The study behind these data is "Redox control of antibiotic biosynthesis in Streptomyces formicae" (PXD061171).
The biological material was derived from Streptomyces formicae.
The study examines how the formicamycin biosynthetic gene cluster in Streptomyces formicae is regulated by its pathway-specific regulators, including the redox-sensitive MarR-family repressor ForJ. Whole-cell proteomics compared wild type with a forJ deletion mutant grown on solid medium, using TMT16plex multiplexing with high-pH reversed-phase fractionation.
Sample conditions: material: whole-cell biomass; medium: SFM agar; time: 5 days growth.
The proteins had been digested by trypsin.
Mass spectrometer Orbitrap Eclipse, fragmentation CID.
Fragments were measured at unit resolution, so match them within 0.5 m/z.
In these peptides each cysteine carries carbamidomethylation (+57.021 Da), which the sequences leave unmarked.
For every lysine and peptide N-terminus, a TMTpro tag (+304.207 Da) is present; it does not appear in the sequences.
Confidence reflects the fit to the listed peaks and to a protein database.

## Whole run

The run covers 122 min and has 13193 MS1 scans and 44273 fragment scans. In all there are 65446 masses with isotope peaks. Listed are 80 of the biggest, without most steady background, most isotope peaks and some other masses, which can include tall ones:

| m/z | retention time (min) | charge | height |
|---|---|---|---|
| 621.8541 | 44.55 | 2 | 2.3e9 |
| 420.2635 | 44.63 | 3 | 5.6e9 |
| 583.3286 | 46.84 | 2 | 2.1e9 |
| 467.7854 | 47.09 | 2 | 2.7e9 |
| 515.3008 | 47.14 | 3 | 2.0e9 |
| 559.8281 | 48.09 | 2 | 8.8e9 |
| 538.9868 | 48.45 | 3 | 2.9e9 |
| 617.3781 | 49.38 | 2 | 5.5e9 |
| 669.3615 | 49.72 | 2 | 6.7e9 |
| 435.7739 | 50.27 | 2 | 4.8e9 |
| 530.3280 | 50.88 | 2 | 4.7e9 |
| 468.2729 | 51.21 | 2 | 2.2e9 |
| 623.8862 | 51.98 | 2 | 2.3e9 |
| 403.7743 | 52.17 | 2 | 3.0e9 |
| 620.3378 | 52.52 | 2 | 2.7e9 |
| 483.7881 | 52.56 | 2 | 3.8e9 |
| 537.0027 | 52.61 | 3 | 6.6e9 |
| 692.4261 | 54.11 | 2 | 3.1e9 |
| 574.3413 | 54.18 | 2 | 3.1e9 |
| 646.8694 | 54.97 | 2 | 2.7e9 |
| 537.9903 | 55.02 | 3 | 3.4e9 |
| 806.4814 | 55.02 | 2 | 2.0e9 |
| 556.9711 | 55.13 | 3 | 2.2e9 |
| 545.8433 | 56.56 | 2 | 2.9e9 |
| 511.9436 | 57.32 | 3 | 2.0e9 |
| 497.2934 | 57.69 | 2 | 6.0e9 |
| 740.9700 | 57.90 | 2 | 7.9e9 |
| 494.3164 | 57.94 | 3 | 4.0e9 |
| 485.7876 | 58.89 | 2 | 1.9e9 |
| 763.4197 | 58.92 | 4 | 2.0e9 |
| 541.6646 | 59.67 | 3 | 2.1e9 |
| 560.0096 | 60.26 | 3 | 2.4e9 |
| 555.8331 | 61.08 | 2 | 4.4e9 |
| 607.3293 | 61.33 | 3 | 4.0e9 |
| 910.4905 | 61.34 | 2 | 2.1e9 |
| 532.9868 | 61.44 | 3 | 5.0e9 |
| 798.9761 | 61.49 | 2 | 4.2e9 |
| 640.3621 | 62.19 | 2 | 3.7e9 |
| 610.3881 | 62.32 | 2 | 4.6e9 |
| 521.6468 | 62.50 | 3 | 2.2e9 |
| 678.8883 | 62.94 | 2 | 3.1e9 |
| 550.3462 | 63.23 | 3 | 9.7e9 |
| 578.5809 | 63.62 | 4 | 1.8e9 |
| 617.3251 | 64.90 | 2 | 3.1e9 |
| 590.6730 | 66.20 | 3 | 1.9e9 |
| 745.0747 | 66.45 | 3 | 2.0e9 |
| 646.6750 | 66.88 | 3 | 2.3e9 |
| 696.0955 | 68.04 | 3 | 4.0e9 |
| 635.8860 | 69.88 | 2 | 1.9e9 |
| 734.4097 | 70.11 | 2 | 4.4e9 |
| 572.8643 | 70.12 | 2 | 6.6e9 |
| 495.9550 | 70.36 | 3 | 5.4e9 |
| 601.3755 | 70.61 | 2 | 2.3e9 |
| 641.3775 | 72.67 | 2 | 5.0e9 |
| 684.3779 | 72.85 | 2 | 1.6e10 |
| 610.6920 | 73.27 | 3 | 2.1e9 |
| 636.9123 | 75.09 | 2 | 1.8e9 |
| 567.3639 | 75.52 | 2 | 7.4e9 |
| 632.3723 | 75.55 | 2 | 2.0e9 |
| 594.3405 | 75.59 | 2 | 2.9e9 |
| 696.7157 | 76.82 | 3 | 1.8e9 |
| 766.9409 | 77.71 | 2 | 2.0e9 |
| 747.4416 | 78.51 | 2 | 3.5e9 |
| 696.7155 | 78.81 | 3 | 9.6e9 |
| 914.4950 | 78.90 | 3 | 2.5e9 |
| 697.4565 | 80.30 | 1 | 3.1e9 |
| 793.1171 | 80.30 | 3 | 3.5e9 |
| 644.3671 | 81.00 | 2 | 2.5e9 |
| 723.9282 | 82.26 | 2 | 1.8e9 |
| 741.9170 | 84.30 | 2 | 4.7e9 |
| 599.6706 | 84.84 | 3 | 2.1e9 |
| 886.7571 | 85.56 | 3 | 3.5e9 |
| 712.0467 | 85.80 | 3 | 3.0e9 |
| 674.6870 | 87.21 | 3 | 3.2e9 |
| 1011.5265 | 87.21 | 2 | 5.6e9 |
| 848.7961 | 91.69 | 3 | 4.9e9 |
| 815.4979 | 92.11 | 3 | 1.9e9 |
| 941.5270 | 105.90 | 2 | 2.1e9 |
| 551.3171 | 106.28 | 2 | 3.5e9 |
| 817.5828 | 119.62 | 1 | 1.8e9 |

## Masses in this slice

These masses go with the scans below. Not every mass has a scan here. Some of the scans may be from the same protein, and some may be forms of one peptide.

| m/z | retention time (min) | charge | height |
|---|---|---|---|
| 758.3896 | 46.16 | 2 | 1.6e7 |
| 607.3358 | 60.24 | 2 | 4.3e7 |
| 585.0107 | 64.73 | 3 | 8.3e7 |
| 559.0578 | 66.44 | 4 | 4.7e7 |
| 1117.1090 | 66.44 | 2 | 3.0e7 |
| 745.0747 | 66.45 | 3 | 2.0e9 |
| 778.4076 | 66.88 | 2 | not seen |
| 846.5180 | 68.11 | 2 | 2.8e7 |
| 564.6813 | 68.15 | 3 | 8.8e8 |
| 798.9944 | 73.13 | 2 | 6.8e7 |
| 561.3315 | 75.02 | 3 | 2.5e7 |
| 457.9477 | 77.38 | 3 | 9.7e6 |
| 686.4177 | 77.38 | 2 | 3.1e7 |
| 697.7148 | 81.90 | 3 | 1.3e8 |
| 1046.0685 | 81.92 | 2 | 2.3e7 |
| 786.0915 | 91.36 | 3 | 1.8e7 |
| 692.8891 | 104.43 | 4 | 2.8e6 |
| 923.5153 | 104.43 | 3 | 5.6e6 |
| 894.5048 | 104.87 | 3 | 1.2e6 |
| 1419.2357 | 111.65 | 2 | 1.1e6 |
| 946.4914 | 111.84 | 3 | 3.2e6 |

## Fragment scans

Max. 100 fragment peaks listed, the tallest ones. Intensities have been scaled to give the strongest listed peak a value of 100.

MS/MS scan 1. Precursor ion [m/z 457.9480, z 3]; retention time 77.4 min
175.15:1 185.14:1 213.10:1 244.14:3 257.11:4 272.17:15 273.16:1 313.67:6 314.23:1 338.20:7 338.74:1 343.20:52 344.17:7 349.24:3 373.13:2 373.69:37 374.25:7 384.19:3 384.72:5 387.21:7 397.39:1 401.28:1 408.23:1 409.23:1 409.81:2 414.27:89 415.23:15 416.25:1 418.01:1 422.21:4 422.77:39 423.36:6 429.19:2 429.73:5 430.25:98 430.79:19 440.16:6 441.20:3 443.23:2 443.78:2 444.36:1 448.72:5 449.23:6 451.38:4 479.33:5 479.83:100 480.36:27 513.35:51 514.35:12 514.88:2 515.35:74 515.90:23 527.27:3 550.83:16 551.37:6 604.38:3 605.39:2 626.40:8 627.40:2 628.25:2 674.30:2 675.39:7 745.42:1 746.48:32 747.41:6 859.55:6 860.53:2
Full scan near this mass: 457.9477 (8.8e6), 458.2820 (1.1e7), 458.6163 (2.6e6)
Assignment: DLAAALVAAPR [highly likely]
Source protein: Enoyl-CoA hydratase (KY5_1755c, A0A291Q5L4)
Identified fragments: 257.11 [y5 2+], 272.17 [y2], 313.67 [y6 2+], 343.20 [y3], 349.24 [y7 2+], 373.69 [b5 2+], 384.72 [y8 2+], 414.27 [y4], 415.23 [y4 isotope], 430.25 [b6 2+], 479.83 [b7 2+], 513.35 [y5], 514.35 [y5 isotope], 515.35 [b8 2+ or b2-H2O], 550.83 [b9 2+], 604.38 [b3], 626.40 [y6], 627.40 [y6 isotope], 675.39 [b4], 746.48 [b5], 747.41 [b5 isotope], 859.55 [b6], 860.53 [b6 isotope]

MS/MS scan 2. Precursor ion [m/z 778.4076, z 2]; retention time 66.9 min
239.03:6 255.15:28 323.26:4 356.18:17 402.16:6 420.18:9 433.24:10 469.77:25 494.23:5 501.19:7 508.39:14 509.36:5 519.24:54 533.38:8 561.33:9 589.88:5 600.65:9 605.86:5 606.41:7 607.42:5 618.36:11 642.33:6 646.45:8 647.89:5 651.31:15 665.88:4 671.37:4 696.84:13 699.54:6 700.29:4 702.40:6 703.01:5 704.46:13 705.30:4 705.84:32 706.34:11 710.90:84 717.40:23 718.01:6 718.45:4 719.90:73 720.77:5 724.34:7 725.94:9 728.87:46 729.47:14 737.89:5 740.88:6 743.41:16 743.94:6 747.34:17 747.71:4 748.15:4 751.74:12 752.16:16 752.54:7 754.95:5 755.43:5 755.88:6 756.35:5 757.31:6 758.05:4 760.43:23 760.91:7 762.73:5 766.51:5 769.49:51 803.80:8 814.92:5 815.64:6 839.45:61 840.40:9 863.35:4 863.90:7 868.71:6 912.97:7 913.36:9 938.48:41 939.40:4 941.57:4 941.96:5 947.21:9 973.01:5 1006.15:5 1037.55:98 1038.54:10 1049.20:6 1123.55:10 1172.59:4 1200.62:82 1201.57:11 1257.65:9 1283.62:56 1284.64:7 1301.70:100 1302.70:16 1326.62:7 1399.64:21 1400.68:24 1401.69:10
Assignment: QGAYDVVYTHV [almost certain]
Source protein: Antibiotic biosynthesis monooxygenase domain protein (KY5_6673, A0A291QJ06)
Identified fragments: 255.15 [y2], 356.18 [y3], 433.24 [b1], 501.19 [y4-H2O], 519.24 [y4], 533.38 [a3], 561.33 [b3], 618.36 [y5], 706.34 [b4-H2O], 717.40 [y6], 719.90 [b10 2+], 724.34 [b4], 769.49 [p-H2O 2+], 839.45 [b5], 840.40 [b5 isotope], 938.48 [b6], 939.40 [b6 isotope], 1037.55 [b7], 1038.54 [b7 isotope], 1123.55 [y10], 1172.59 [a8], 1200.62 [b8], 1201.57 [b8 isotope], 1283.62 [b9-H2O], 1301.70 [b9], 1302.70 [b9 isotope]

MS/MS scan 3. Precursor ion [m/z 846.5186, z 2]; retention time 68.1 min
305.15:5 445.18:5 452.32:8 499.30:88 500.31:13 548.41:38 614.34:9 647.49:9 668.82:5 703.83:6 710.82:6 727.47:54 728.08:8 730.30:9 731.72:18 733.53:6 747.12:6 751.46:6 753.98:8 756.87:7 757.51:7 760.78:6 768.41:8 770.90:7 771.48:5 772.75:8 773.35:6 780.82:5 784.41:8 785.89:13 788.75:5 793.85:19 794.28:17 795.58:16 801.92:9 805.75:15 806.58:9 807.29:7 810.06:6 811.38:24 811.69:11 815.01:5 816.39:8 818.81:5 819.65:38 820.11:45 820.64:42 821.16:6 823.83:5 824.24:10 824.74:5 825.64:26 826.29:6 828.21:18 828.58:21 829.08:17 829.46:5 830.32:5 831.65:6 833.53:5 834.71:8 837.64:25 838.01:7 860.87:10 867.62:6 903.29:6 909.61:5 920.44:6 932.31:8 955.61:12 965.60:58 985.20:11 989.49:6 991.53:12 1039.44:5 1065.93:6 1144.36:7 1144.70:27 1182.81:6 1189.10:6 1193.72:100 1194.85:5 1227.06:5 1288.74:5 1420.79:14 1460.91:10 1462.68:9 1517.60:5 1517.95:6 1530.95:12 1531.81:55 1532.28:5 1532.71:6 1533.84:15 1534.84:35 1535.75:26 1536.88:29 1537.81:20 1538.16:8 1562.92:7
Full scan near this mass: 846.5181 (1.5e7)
Assignment: KLDIDLNPR [almost certain]
Source protein: Putative lipoprotein (KY5_3299c, A0A291Q9Z6)
Identified fragments: 499.30 [y4], 500.31 [y4 isotope], 614.34 [y5], 727.47 [y6], 833.53 [b2-NH3], 837.64 [p-H2O 2+], 955.61 [y8], 965.60 [b3], 1193.72 [b5], 1194.85 [b5 isotope], 1288.74 [b6-H2O], 1420.79 [b7], 1517.95 [b8]

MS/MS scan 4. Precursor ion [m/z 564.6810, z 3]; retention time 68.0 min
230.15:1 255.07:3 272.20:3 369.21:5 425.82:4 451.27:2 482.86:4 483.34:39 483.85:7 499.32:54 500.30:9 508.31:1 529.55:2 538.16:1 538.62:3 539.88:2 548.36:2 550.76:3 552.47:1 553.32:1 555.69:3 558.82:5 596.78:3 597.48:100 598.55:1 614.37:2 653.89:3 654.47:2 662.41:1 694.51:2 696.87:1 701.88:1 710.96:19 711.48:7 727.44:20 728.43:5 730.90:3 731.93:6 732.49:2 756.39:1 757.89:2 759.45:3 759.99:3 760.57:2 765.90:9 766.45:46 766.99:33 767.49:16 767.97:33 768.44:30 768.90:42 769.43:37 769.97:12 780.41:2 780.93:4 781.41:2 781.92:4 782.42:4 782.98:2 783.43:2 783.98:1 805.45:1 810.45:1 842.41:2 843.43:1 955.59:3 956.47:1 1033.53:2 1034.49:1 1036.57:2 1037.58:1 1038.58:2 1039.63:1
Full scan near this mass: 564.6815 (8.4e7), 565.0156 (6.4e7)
Same neutral mass as scan 3, in a different charge state and at about the same time. Shared peaks include that scan's y4, y6 and y8.
Assignment: KLDIDLNPR [almost certain]
Source protein: Putative lipoprotein (KY5_3299c, A0A291Q9Z6)
Identified fragments: 255.07 [y2-NH3], 272.20 [y2], 425.82 [b2 2+], 483.34 [b3 2+], 499.32 [y4], 500.30 [y4 isotope], 539.88 [b4 2+], 558.82 [p-H2O 3+], 597.48 [b5 2+], 653.89 [b6 2+], 710.96 [b7 2+], 727.44 [y6], 728.43 [y6 isotope], 759.45 [b8 2+], 842.41 [y7], 843.43 [y7 isotope], 955.59 [y8], 956.47 [y8 isotope]

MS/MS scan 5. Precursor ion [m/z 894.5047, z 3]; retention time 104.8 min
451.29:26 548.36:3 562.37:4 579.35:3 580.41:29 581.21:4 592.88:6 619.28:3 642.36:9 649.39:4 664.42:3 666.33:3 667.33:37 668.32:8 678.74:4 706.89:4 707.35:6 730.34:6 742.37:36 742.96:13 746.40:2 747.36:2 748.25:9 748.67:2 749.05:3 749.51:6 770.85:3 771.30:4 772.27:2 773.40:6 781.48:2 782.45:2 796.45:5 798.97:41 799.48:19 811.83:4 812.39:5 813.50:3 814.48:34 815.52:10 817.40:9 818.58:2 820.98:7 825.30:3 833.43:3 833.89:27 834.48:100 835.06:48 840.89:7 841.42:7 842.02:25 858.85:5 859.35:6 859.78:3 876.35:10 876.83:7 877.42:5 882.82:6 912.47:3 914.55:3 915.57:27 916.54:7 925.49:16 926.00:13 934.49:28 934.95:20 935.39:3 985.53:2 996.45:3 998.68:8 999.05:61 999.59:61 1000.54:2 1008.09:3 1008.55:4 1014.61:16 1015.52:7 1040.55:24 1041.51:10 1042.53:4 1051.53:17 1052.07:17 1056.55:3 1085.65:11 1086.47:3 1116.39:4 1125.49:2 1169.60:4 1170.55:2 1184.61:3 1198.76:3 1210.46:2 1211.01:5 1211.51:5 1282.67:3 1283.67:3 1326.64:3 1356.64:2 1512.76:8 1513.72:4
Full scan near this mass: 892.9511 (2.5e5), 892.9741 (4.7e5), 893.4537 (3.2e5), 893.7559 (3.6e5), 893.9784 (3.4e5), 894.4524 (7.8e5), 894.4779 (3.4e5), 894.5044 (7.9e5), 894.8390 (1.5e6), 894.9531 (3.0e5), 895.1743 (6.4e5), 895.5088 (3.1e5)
Assignment: AAVEAAPAAGAVEALAVTFSEK [almost certain]
Source protein: Electron transfer flavoprotein, alpha subunit (KY5_0896c, A0A291Q368)
Identified fragments: 451.29 [y1], 562.37 [y2-H2O], 580.41 [y2], 581.21 [y2 isotope], 592.88 [b11 2+], 642.36 [b12 2+], 649.39 [y3-H2O], 667.33 [y3], 668.32 [y3 isotope], 706.89 [b13 2+], 742.37 [b14 2+], 746.40 [b5], 749.51 [y11 2+], 796.45 [y4-H2O], 798.97 [b15 2+], 814.48 [y4], 815.52 [y4 isotope], 817.40 [b6], 818.58 [b6 isotope], 834.48 [b16 2+], 914.55 [b7], 915.57 [y5], 916.54 [y5 isotope], 925.49 [b18-H2O 2+], 934.49 [b18 2+], 985.53 [b8], 999.05 [b19-H2O 2+], 1008.09 [b19 2+], 1014.61 [y6], 1015.52 [y6 isotope], 1051.53 [b20 2+], 1056.55 [b9], 1085.65 [y7], 1086.47 [y7 isotope], 1184.61 [b11], 1198.76 [y8]

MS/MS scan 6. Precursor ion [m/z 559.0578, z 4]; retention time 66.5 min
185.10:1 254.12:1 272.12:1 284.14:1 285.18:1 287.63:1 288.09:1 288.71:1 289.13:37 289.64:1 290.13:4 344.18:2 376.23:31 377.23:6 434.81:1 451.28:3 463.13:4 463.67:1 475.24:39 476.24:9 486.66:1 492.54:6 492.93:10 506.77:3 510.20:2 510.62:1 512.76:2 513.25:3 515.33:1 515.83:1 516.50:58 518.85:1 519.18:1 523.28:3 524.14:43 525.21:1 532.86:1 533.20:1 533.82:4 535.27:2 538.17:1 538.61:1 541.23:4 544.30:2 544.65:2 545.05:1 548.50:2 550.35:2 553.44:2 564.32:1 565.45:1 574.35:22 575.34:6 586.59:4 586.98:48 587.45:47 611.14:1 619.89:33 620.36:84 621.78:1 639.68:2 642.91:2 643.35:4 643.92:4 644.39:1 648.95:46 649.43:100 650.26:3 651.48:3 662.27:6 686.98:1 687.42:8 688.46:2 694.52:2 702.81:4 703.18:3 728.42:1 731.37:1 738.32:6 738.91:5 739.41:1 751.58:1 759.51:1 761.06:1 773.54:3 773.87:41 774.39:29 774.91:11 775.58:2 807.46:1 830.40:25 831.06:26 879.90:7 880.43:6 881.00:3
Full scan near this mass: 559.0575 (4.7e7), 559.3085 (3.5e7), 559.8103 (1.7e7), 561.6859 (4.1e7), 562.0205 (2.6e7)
Assignment: ESTGRPELTEAAIVVSGGR [almost certain]
Source protein: Electron transfer flavoprotein, alpha subunit (KY5_0896c, A0A291Q368)
Identified fragments: 289.13 [y3], 344.18 [y7 2+], 376.23 [y4], 377.23 [y4 isotope], 475.24 [y5], 476.24 [y5 isotope], 574.35 [y6], 575.34 [y6 isotope], 586.98 [y12 2+], 687.42 [y7], 688.46 [y7 isotope], 702.81 [b10 2+], 738.32 [b11 2+], 773.87 [b12 2+], 830.40 [b13 2+], 879.90 [b14 2+]

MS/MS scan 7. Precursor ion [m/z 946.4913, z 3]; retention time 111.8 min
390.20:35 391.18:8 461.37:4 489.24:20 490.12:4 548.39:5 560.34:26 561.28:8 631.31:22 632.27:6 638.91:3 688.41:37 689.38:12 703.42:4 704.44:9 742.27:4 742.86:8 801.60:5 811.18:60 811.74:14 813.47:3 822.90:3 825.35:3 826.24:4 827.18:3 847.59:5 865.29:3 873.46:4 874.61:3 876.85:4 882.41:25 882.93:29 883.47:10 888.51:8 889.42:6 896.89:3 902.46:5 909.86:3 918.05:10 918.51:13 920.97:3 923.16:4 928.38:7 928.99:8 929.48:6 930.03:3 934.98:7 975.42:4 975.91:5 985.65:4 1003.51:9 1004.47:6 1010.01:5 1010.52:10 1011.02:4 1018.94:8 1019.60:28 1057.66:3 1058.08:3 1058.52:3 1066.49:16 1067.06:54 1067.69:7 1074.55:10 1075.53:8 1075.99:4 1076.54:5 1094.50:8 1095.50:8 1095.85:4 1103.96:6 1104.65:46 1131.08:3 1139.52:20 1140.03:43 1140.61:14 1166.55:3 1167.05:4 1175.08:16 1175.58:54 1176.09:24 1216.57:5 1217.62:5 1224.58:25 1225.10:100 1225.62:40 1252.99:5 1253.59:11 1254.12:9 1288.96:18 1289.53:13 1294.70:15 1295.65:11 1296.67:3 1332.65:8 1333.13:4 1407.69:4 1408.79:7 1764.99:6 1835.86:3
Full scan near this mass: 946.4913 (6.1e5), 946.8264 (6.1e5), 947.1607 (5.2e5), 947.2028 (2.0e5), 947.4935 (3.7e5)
Assignment: GVNGAEN[+0.9840]FSIIENLADSLGAAVGASR [about even]; or GVN[+0.9840]GAENFSIIENLADSLGAAVGASR [less likely]
Source protein: Electron transfer flavoprotein, alpha subunit (KY5_0896c, A0A291Q368)
Identified fragments, taking the likeliest candidate: 390.20 [y4], 391.18 [y4 isotope], 461.37 [b2], 489.24 [y5], 490.12 [y5 isotope], 560.34 [y6], 561.28 [y6 isotope], 631.31 [y7], 688.41 [y8], 689.38 [y8 isotope], 703.42 [b5], 704.44 [b11 2+], 801.60 [y9], 873.46 [b14-H2O 2+], 882.93 [b14 2+], 888.51 [y10], 918.05 [b15 2+], 1003.51 [y11], 1004.47 [y11 isotope], 1010.01 [b17-H2O 2+], 1018.94 [b17 2+], 1066.49 [b18-H2O 2+ or a8], 1074.55 [y12], 1094.50 [b8], 1140.03 [b20 2+], 1175.58 [b21 2+], 1225.10 [b22 2+], 1253.59 [b23 2+], 1288.96 [b24 2+], 1294.70 [b10], 1295.65 [b10 isotope], 1332.65 [b25 2+], 1407.69 [b11]

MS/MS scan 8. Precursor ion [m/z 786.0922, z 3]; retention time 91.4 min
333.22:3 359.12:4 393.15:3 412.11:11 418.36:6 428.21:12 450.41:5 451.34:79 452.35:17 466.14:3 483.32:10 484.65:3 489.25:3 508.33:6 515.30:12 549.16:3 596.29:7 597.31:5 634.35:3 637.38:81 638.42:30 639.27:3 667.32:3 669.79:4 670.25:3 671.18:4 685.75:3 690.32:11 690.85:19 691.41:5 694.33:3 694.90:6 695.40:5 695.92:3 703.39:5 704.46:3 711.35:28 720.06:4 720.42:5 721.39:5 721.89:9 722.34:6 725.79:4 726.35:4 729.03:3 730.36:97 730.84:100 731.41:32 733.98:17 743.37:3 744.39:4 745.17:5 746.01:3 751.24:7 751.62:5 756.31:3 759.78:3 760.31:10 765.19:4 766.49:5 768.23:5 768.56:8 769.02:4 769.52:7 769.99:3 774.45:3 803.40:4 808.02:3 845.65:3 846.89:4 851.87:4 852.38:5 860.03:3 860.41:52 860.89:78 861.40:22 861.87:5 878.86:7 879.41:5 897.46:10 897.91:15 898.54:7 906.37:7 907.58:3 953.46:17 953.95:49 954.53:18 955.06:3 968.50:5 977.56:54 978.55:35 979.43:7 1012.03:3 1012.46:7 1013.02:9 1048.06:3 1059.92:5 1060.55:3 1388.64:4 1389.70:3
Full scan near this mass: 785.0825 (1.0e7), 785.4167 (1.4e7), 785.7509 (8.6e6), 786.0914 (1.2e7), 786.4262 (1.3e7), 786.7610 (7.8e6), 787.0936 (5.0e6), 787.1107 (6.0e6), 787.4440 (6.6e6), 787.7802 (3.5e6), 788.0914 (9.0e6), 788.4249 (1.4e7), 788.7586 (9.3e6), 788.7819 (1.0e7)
Assignment: LGADMNAPEGQALFWK [almost certain]
Source protein: Putative lipoprotein (KY5_3299c, A0A291Q9Z6)
Identified fragments: 418.36 [b1], 451.34 [y1], 452.35 [y1 isotope], 637.38 [y2], 638.42 [y2 isotope], 690.85 [y9 2+], 694.90 [b11 2+], 730.84 [b12 2+], 766.49 [y3-H2O], 860.89 [b14 2+], 953.95 [b15 2+], 977.56 [b7], 978.55 [b7 isotope], 1388.64 [b11], 1389.70 [b11 isotope]

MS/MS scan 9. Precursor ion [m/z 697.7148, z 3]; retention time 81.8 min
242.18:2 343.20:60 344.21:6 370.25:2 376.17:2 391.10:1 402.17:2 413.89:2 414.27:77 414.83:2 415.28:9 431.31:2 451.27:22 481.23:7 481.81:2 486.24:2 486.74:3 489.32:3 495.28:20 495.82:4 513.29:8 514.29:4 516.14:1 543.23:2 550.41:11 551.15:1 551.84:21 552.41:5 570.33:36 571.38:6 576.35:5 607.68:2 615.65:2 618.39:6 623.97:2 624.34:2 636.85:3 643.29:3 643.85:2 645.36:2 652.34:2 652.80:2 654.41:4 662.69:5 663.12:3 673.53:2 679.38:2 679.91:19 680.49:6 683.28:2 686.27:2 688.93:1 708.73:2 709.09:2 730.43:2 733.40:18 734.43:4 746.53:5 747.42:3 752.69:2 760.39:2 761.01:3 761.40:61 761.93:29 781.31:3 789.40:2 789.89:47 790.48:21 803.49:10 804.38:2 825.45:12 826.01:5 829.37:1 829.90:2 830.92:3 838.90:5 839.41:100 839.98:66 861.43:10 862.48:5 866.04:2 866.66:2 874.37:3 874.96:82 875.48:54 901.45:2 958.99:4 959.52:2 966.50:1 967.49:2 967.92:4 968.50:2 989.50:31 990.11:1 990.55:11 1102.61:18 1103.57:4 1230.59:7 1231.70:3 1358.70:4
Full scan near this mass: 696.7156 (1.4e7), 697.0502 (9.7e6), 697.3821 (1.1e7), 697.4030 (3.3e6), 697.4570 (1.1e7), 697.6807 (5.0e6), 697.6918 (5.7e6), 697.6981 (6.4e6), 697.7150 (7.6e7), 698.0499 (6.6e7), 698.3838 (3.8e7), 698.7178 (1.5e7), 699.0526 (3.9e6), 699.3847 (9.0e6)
Assignment: ALEQGWLQQYGVAPAR [almost certain]
Source protein: Putative lipoprotein (KY5_3299c, A0A291Q9Z6)
Identified fragments: 343.20 [y3], 376.17 [b1], 414.27 [y4], 489.32 [b2], 495.28 [y9 2+ or y5-H2O], 513.29 [y5], 551.84 [y10 2+], 570.33 [y6], 571.38 [y6 isotope], 618.39 [b3], 673.53 [y12 2+], 679.91 [b9 2+], 733.40 [y7], 734.43 [y7 isotope], 746.53 [b4], 747.42 [b4 isotope], 761.40 [b10 2+], 789.89 [b11 2+], 803.49 [b5], 804.38 [b5 isotope], 839.41 [b12 2+], 861.43 [y8], 862.48 [y8 isotope], 874.96 [b13 2+], 958.99 [b15 2+], 989.50 [y9 or b6], 1102.61 [y10 or b7], 1230.59 [b8], 1231.70 [b8 isotope], 1358.70 [b9]

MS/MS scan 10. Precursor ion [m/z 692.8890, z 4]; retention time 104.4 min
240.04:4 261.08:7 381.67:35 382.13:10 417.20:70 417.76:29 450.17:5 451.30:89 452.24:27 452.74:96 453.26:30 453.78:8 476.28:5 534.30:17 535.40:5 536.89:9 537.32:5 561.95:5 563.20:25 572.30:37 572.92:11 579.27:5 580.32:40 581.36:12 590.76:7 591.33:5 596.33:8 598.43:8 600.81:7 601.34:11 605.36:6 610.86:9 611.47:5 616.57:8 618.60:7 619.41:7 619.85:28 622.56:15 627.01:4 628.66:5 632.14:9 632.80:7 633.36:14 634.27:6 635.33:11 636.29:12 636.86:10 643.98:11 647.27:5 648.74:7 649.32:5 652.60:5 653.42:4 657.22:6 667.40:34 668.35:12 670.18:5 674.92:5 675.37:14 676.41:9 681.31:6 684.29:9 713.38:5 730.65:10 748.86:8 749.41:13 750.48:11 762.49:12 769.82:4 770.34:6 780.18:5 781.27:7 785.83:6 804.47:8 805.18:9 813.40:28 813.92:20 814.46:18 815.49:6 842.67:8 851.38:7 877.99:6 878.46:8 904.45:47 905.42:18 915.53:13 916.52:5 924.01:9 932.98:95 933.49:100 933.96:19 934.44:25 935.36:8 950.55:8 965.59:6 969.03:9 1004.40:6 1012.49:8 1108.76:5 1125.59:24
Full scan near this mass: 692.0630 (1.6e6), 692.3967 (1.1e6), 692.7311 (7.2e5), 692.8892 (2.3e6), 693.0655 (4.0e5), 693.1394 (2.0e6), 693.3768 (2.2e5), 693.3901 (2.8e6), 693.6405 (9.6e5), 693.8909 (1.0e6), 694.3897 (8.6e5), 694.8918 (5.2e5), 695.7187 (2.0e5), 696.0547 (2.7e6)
Relative to scan 5, this peptide measures about 87.03 Da heavier. Recurring here: scan 5's y1, y2, y3, y4, y5 and y11 2+. Moved by the same mass, divided by the ion's charge: scan 5's b6 to 904.45 (b7 here), b11 2+ to 636.29 (b12 2+ here), b15 2+ to 842.67 (b16 2+ here), b16 2+ to 878.46 (b17 2+ here).
Assignment: SAAVEAAPAAGAVEALAVTFSEK [almost certain]
Source protein: Electron transfer flavoprotein, alpha subunit (KY5_0896c, A0A291Q368)
Identified fragments: 381.67 [b5 2+], 417.20 [b6 2+], 451.30 [y1], 452.24 [y1 isotope], 452.74 [b7 2+], 534.30 [b3], 535.40 [b3 isotope], 572.30 [b10 2+], 580.32 [y2], 581.36 [y2 isotope], 600.81 [b11 2+], 633.36 [b4], 634.27 [b4 isotope], 635.33 [y9 2+], 636.29 [b12 2+], 649.32 [y3-H2O], 667.40 [y3], 668.35 [y3 isotope], 749.41 [y11 2+], 762.49 [b5], 813.40 [y13 2+], 814.46 [y4], 842.67 [b16 2+], 878.46 [b17 2+], 904.45 [b7], 905.42 [b7 isotope], 915.53 [y5], 916.52 [y5 isotope], 933.49 [y16 2+], 969.03 [y17 2+ or b19-H2O 2+], 1125.59 [b10-H2O]

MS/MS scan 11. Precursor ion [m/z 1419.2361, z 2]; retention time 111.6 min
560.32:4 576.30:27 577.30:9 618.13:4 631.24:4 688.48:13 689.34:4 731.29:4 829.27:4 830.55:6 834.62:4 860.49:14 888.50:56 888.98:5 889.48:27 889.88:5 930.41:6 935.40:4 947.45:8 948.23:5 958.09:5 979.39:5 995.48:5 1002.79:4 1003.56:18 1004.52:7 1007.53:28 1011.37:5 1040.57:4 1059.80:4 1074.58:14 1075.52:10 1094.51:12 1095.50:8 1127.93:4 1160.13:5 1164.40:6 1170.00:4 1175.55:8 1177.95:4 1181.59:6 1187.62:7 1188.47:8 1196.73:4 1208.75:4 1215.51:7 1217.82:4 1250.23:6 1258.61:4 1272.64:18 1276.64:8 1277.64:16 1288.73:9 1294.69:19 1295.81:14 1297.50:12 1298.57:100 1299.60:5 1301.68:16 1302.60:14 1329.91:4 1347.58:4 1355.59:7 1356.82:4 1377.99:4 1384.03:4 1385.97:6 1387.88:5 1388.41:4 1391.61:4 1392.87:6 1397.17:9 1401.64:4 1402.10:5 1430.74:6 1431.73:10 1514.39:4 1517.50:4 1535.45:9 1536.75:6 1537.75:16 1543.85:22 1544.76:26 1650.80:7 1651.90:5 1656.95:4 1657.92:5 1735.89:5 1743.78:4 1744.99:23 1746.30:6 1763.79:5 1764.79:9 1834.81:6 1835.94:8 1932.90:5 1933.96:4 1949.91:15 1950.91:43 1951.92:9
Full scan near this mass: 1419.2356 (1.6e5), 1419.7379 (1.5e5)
Assignment: GVN[+0.9840]GAENFSIIENLADSLGAAVGASR [highly likely]
Source protein: Electron transfer flavoprotein, alpha subunit (KY5_0896c, A0A291Q368)
Identified fragments: 560.32 [y6], 576.30 [b3], 577.30 [b3 isotope], 631.24 [y7], 688.48 [y8], 689.34 [y8 isotope], 888.50 [y10], 930.41 [b7-NH3], 947.45 [b7], 1003.56 [y11], 1004.52 [y11 isotope], 1074.58 [y12], 1075.52 [y12 isotope], 1094.51 [b8], 1095.50 [b8 isotope], 1181.59 [b9], 1187.62 [y13], 1276.64 [b10-H2O], 1277.64 [b10-NH3], 1294.69 [b10], 1295.81 [b10 isotope], 1301.68 [y14], 1302.60 [y14 isotope], 1430.74 [y15], 1536.75 [b12], 1543.85 [y16], 1544.76 [y16 isotope], 1650.80 [b13], 1651.90 [b13 isotope], 1656.95 [y17], 1657.92 [y17 isotope], 1735.89 [a14], 1763.79 [b14], 1932.90 [b16-NH3], 1933.96 [b16-NH3 isotope], 1949.91 [b16]

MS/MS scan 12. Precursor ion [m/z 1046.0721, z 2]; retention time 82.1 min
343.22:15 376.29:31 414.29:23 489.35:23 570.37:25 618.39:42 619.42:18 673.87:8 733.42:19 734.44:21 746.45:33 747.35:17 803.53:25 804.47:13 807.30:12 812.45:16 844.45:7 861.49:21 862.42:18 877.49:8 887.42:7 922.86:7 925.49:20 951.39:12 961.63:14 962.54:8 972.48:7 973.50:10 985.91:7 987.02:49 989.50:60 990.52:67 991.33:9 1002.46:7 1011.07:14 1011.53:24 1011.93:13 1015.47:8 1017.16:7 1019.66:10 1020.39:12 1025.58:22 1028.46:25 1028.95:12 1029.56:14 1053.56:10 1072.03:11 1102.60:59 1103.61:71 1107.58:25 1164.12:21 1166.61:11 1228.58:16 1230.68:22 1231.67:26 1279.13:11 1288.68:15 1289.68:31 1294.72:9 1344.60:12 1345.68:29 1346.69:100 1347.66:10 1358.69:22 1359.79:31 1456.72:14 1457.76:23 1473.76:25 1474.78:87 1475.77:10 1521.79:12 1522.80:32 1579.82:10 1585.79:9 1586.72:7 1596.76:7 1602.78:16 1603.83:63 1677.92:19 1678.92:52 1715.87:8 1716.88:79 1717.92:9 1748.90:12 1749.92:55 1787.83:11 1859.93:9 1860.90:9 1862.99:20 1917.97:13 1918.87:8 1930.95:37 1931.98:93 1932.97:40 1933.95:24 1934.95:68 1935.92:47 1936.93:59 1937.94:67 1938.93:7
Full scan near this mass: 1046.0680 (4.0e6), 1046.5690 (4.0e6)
Same neutral mass as scan 9, in a different charge state and at about the same time. Shared peaks include scan 9's b5, b8, b9, y3, y4, y6, y7 and y8.
Assignment: ALEQGWLQQYGVAPAR [almost certain]
Source protein: Putative lipoprotein (KY5_3299c, A0A291Q9Z6)
Identified fragments: 343.22 [y3], 376.29 [b1], 414.29 [y4], 489.35 [b2], 570.37 [y6], 618.39 [b3], 619.42 [b3 isotope], 733.42 [y7], 746.45 [b4], 747.35 [b4 isotope], 803.53 [b5], 804.47 [b5 isotope], 844.45 [y8-NH3], 861.49 [y8], 961.63 [a6], 989.50 [y9 or b6], 1102.60 [y10 or b7], 1230.68 [b8], 1288.68 [y11], 1345.68 [y12], 1358.69 [b9], 1456.72 [y13-NH3], 1473.76 [y13], 1521.79 [b10], 1585.79 [y14-NH3], 1586.72 [y14-NH3 isotope], 1602.78 [y14], 1677.92 [b12], 1715.87 [y15], 1748.90 [b13]

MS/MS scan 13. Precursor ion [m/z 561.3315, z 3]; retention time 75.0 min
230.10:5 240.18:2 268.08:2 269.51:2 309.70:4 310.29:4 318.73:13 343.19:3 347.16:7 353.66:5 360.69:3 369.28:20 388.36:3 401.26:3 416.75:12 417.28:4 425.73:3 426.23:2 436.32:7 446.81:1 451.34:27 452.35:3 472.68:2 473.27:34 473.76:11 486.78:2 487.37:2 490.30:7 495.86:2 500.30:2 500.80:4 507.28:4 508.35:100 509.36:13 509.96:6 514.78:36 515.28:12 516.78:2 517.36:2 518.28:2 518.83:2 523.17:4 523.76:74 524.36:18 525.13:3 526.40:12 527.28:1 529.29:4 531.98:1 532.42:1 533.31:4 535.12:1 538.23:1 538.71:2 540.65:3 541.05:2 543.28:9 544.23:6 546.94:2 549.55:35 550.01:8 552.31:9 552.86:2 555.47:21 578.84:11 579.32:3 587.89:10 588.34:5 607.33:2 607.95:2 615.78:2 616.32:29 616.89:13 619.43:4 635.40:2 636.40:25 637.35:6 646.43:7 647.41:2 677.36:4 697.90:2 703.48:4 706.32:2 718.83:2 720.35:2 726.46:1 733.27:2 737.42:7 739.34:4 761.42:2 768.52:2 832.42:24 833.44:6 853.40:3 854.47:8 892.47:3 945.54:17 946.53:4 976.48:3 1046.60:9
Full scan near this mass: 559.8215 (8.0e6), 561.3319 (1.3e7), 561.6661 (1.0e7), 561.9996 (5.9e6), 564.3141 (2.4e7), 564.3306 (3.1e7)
Assignment: MPIGELTQGK [almost certain]
Source protein: Antibiotic biosynthesis monooxygenase domain protein (KY5_6673, A0A291QJ06)
Identified fragments: 318.73 [y3 2+], 369.28 [y4 2+], 416.75 [b5 2+ or y5-H2O 2+], 425.73 [y5 2+], 436.32 [b1], 451.34 [y1], 452.35 [y1 isotope], 473.27 [b6 2+], 508.35 [y2], 509.36 [y2 isotope], 514.78 [b7-H2O 2+], 523.76 [b7 2+], 533.31 [b2], 555.47 [p-H2O 3+], 578.84 [b8-H2O 2+], 587.89 [b8 2+], 616.32 [b9 2+], 636.40 [y3], 637.35 [y3 isotope], 646.43 [b3], 647.41 [b3 isotope], 703.48 [b4], 737.42 [y4], 832.42 [b5], 833.44 [b5 isotope], 945.54 [b6], 946.53 [b6 isotope], 1046.60 [b7]

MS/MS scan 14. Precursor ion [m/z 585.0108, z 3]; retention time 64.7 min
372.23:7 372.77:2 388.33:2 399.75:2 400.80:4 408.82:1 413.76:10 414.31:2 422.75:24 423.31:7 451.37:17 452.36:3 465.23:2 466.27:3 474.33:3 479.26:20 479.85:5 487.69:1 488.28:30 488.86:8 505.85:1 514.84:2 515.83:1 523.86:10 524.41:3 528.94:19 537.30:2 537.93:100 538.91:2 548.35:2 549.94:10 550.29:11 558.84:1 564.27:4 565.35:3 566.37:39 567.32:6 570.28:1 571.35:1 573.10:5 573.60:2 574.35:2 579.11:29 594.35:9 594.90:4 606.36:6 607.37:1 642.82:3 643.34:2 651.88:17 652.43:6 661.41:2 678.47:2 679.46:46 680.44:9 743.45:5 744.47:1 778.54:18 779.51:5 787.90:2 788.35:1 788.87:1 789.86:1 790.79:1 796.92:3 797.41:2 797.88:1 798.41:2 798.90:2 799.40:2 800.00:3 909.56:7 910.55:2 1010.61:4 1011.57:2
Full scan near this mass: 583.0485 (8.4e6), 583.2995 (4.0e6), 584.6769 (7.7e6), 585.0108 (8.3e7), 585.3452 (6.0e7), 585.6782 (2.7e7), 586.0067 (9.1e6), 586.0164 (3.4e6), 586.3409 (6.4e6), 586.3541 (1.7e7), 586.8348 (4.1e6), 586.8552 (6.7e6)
Assignment: STLHTMVLDK [almost certain]
Source protein: Putative lipoprotein (KY5_3299c, A0A291Q9Z6)
Identified fragments: 372.23 [b4 2+], 413.76 [b5-H2O 2+], 422.75 [b5 2+], 451.37 [y1], 452.36 [y1 isotope], 465.23 [a2], 479.26 [b6-H2O 2+], 488.28 [b6 2+], 528.94 [b7-H2O 2+], 537.93 [b7 2+], 566.37 [y2], 567.32 [y2 isotope], 579.11 [p-H2O 3+], 594.35 [b8 2+], 606.36 [b3], 607.37 [b3 isotope], 651.88 [b9 2+], 679.46 [y3], 680.44 [y3 isotope], 743.45 [b4], 744.47 [b4 isotope], 778.54 [y4], 779.51 [y4 isotope], 909.56 [y5], 910.55 [y5 isotope], 1010.61 [y6], 1011.57 [y6 isotope]

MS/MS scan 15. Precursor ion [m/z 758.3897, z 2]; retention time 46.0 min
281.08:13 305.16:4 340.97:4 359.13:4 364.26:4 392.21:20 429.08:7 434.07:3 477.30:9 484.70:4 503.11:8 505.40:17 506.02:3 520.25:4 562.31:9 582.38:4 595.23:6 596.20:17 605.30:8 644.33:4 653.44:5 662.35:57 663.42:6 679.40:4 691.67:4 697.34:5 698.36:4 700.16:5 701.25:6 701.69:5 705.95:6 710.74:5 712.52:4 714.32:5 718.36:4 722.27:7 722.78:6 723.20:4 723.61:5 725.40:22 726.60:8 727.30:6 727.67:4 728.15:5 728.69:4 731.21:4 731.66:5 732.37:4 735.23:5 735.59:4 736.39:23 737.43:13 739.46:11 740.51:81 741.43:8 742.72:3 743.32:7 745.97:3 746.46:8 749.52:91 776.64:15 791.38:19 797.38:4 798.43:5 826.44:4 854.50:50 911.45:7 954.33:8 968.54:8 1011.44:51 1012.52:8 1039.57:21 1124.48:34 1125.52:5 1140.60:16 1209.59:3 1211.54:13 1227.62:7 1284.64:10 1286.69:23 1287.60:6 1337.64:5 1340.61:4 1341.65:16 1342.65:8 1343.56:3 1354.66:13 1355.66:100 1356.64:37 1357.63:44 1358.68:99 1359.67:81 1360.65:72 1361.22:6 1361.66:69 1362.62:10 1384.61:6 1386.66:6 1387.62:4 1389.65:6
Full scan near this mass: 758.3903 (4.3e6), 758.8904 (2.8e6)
Assignment: SLGYEGGATSGGR [almost certain]
Source protein: Chaperone protein HscA (KY5_6293c, A0A291QHW6)
Identified fragments: 359.13 [y4-NH3], 364.26 [a1], 392.21 [b1], 477.30 [y5 or a2], 505.40 [b2], 562.31 [b3], 605.30 [y7], 644.33 [y8-H2O], 662.35 [y8], 663.42 [y8 isotope], 697.34 [a4], 725.40 [b4], 726.60 [b4 isotope], 749.52 [p-H2O 2+], 791.38 [y9], 826.44 [a5], 854.50 [b5], 911.45 [b6], 968.54 [b7], 1011.44 [y11], 1012.52 [y11 isotope], 1039.57 [b8], 1124.48 [y12], 1125.52 [y12 isotope], 1140.60 [b9], 1209.59 [b10-H2O], 1227.62 [b10], 1284.64 [b11], 1341.65 [b12], 1342.65 [b12 isotope]

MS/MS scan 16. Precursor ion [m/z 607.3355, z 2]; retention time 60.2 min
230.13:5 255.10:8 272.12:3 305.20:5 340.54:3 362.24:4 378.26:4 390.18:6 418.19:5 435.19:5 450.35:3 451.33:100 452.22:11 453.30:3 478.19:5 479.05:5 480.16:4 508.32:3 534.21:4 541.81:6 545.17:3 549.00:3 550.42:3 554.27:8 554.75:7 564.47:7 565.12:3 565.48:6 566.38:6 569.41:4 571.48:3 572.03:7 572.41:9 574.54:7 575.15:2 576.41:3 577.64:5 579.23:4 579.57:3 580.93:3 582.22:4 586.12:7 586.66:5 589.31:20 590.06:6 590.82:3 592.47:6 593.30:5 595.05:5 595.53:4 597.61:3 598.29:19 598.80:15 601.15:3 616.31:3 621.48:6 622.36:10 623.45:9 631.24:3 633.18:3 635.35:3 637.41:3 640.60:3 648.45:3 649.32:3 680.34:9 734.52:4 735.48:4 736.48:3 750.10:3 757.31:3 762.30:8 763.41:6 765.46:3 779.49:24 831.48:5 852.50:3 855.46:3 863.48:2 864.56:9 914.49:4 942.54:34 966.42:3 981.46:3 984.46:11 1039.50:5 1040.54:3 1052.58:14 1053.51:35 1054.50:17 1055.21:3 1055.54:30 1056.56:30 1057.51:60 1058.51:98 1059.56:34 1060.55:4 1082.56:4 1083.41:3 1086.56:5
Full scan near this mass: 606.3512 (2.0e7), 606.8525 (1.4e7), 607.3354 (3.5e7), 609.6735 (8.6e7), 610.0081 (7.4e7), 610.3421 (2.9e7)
Assignment: GGFNVYPR [highly likely]
Source protein: Long-chain-fatty-acid--CoA ligase (KY5_7307, A0A291QLK2)
Identified fragments: 272.12 [y2], 362.24 [b1], 435.19 [y3], 598.29 [p-H2O 2+], 648.45 [y5], 680.34 [b4], 762.30 [b5-NH3], 779.49 [b5], 852.50 [y7], 942.54 [b6], 1039.50 [b7], 1040.54 [b7 isotope]

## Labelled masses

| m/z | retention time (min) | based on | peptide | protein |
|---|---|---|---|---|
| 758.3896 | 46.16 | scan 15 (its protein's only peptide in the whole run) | SLGYEGGATSGGR | Chaperone protein HscA (A0A291QHW6) (rests on one peptide) |
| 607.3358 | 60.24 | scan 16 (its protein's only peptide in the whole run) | GGFNVYPR | Long-chain-fatty-acid--CoA ligase (A0A291QLK2) (rests on one peptide) |
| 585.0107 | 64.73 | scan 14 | STLHTMVLDK | Putative lipoprotein (A0A291Q9Z6) |
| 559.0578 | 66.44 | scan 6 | ESTGRPELTEAAIVVSGGR | Electron transfer flavoprotein, alpha subunit (A0A291Q368) |
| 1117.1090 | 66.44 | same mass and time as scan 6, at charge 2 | ESTGRPELTEAAIVVSGGR | Electron transfer flavoprotein, alpha subunit (A0A291Q368) |
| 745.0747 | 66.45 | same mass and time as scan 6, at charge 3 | ESTGRPELTEAAIVVSGGR | Electron transfer flavoprotein, alpha subunit (A0A291Q368) |
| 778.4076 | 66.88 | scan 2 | QGAYDVVYTHV | Antibiotic biosynthesis monooxygenase domain protein (A0A291QJ06) |
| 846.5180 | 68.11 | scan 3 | KLDIDLNPR | Putative lipoprotein (A0A291Q9Z6) |
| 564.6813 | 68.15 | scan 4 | KLDIDLNPR | Putative lipoprotein (A0A291Q9Z6) |
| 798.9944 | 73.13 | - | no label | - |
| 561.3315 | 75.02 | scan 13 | MPIGELTQGK | Antibiotic biosynthesis monooxygenase domain protein (A0A291QJ06) |
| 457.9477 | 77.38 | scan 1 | DLAAALVAAPR | Enoyl-CoA hydratase (A0A291Q5L4) |
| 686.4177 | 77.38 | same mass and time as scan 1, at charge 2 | DLAAALVAAPR | Enoyl-CoA hydratase (A0A291Q5L4) |
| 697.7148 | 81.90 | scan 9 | ALEQGWLQQYGVAPAR | Putative lipoprotein (A0A291Q9Z6) |
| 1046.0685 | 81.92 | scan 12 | ALEQGWLQQYGVAPAR | Putative lipoprotein (A0A291Q9Z6) |
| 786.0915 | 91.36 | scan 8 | LGADMNAPEGQALFWK | Putative lipoprotein (A0A291Q9Z6) |
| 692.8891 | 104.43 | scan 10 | SAAVEAAPAAGAVEALAVTFSEK | Electron transfer flavoprotein, alpha subunit (A0A291Q368) |
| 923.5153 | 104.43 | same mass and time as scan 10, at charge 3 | SAAVEAAPAAGAVEALAVTFSEK | Electron transfer flavoprotein, alpha subunit (A0A291Q368) |
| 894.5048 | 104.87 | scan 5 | AAVEAAPAAGAVEALAVTFSEK | Electron transfer flavoprotein, alpha subunit (A0A291Q368) |
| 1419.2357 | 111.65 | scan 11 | GVN[+0.9840]GAENFSIIENLADSLGAAVGASR | Electron transfer flavoprotein, alpha subunit (A0A291Q368) |
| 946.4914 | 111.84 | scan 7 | GVNGAEN[+0.9840]FSIIENLADSLGAAVGASR (site uncertain) | Electron transfer flavoprotein, alpha subunit (A0A291Q368) |

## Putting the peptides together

- Scans 2 and 13: 2 peptides of Antibiotic biosynthesis monooxygenase domain protein (KY5_6673, A0A291QJ06). These scans cover residues 85-105 of its 119 residues.
- Scans 3, 4, 8, 9, 12 and 14: 4 peptides of Putative lipoprotein (KY5_3299c, A0A291Q9Z6). These scans cover residues 81-90, 124-139, 157-172 and 180-188 of its 222 residues.
- Scans 5, 6, 7, 10 and 11: 4 peptides of Electron transfer flavoprotein, alpha subunit (KY5_0896c, A0A291Q368). These scans cover residues 155-177 and 190-234 of its 320 residues.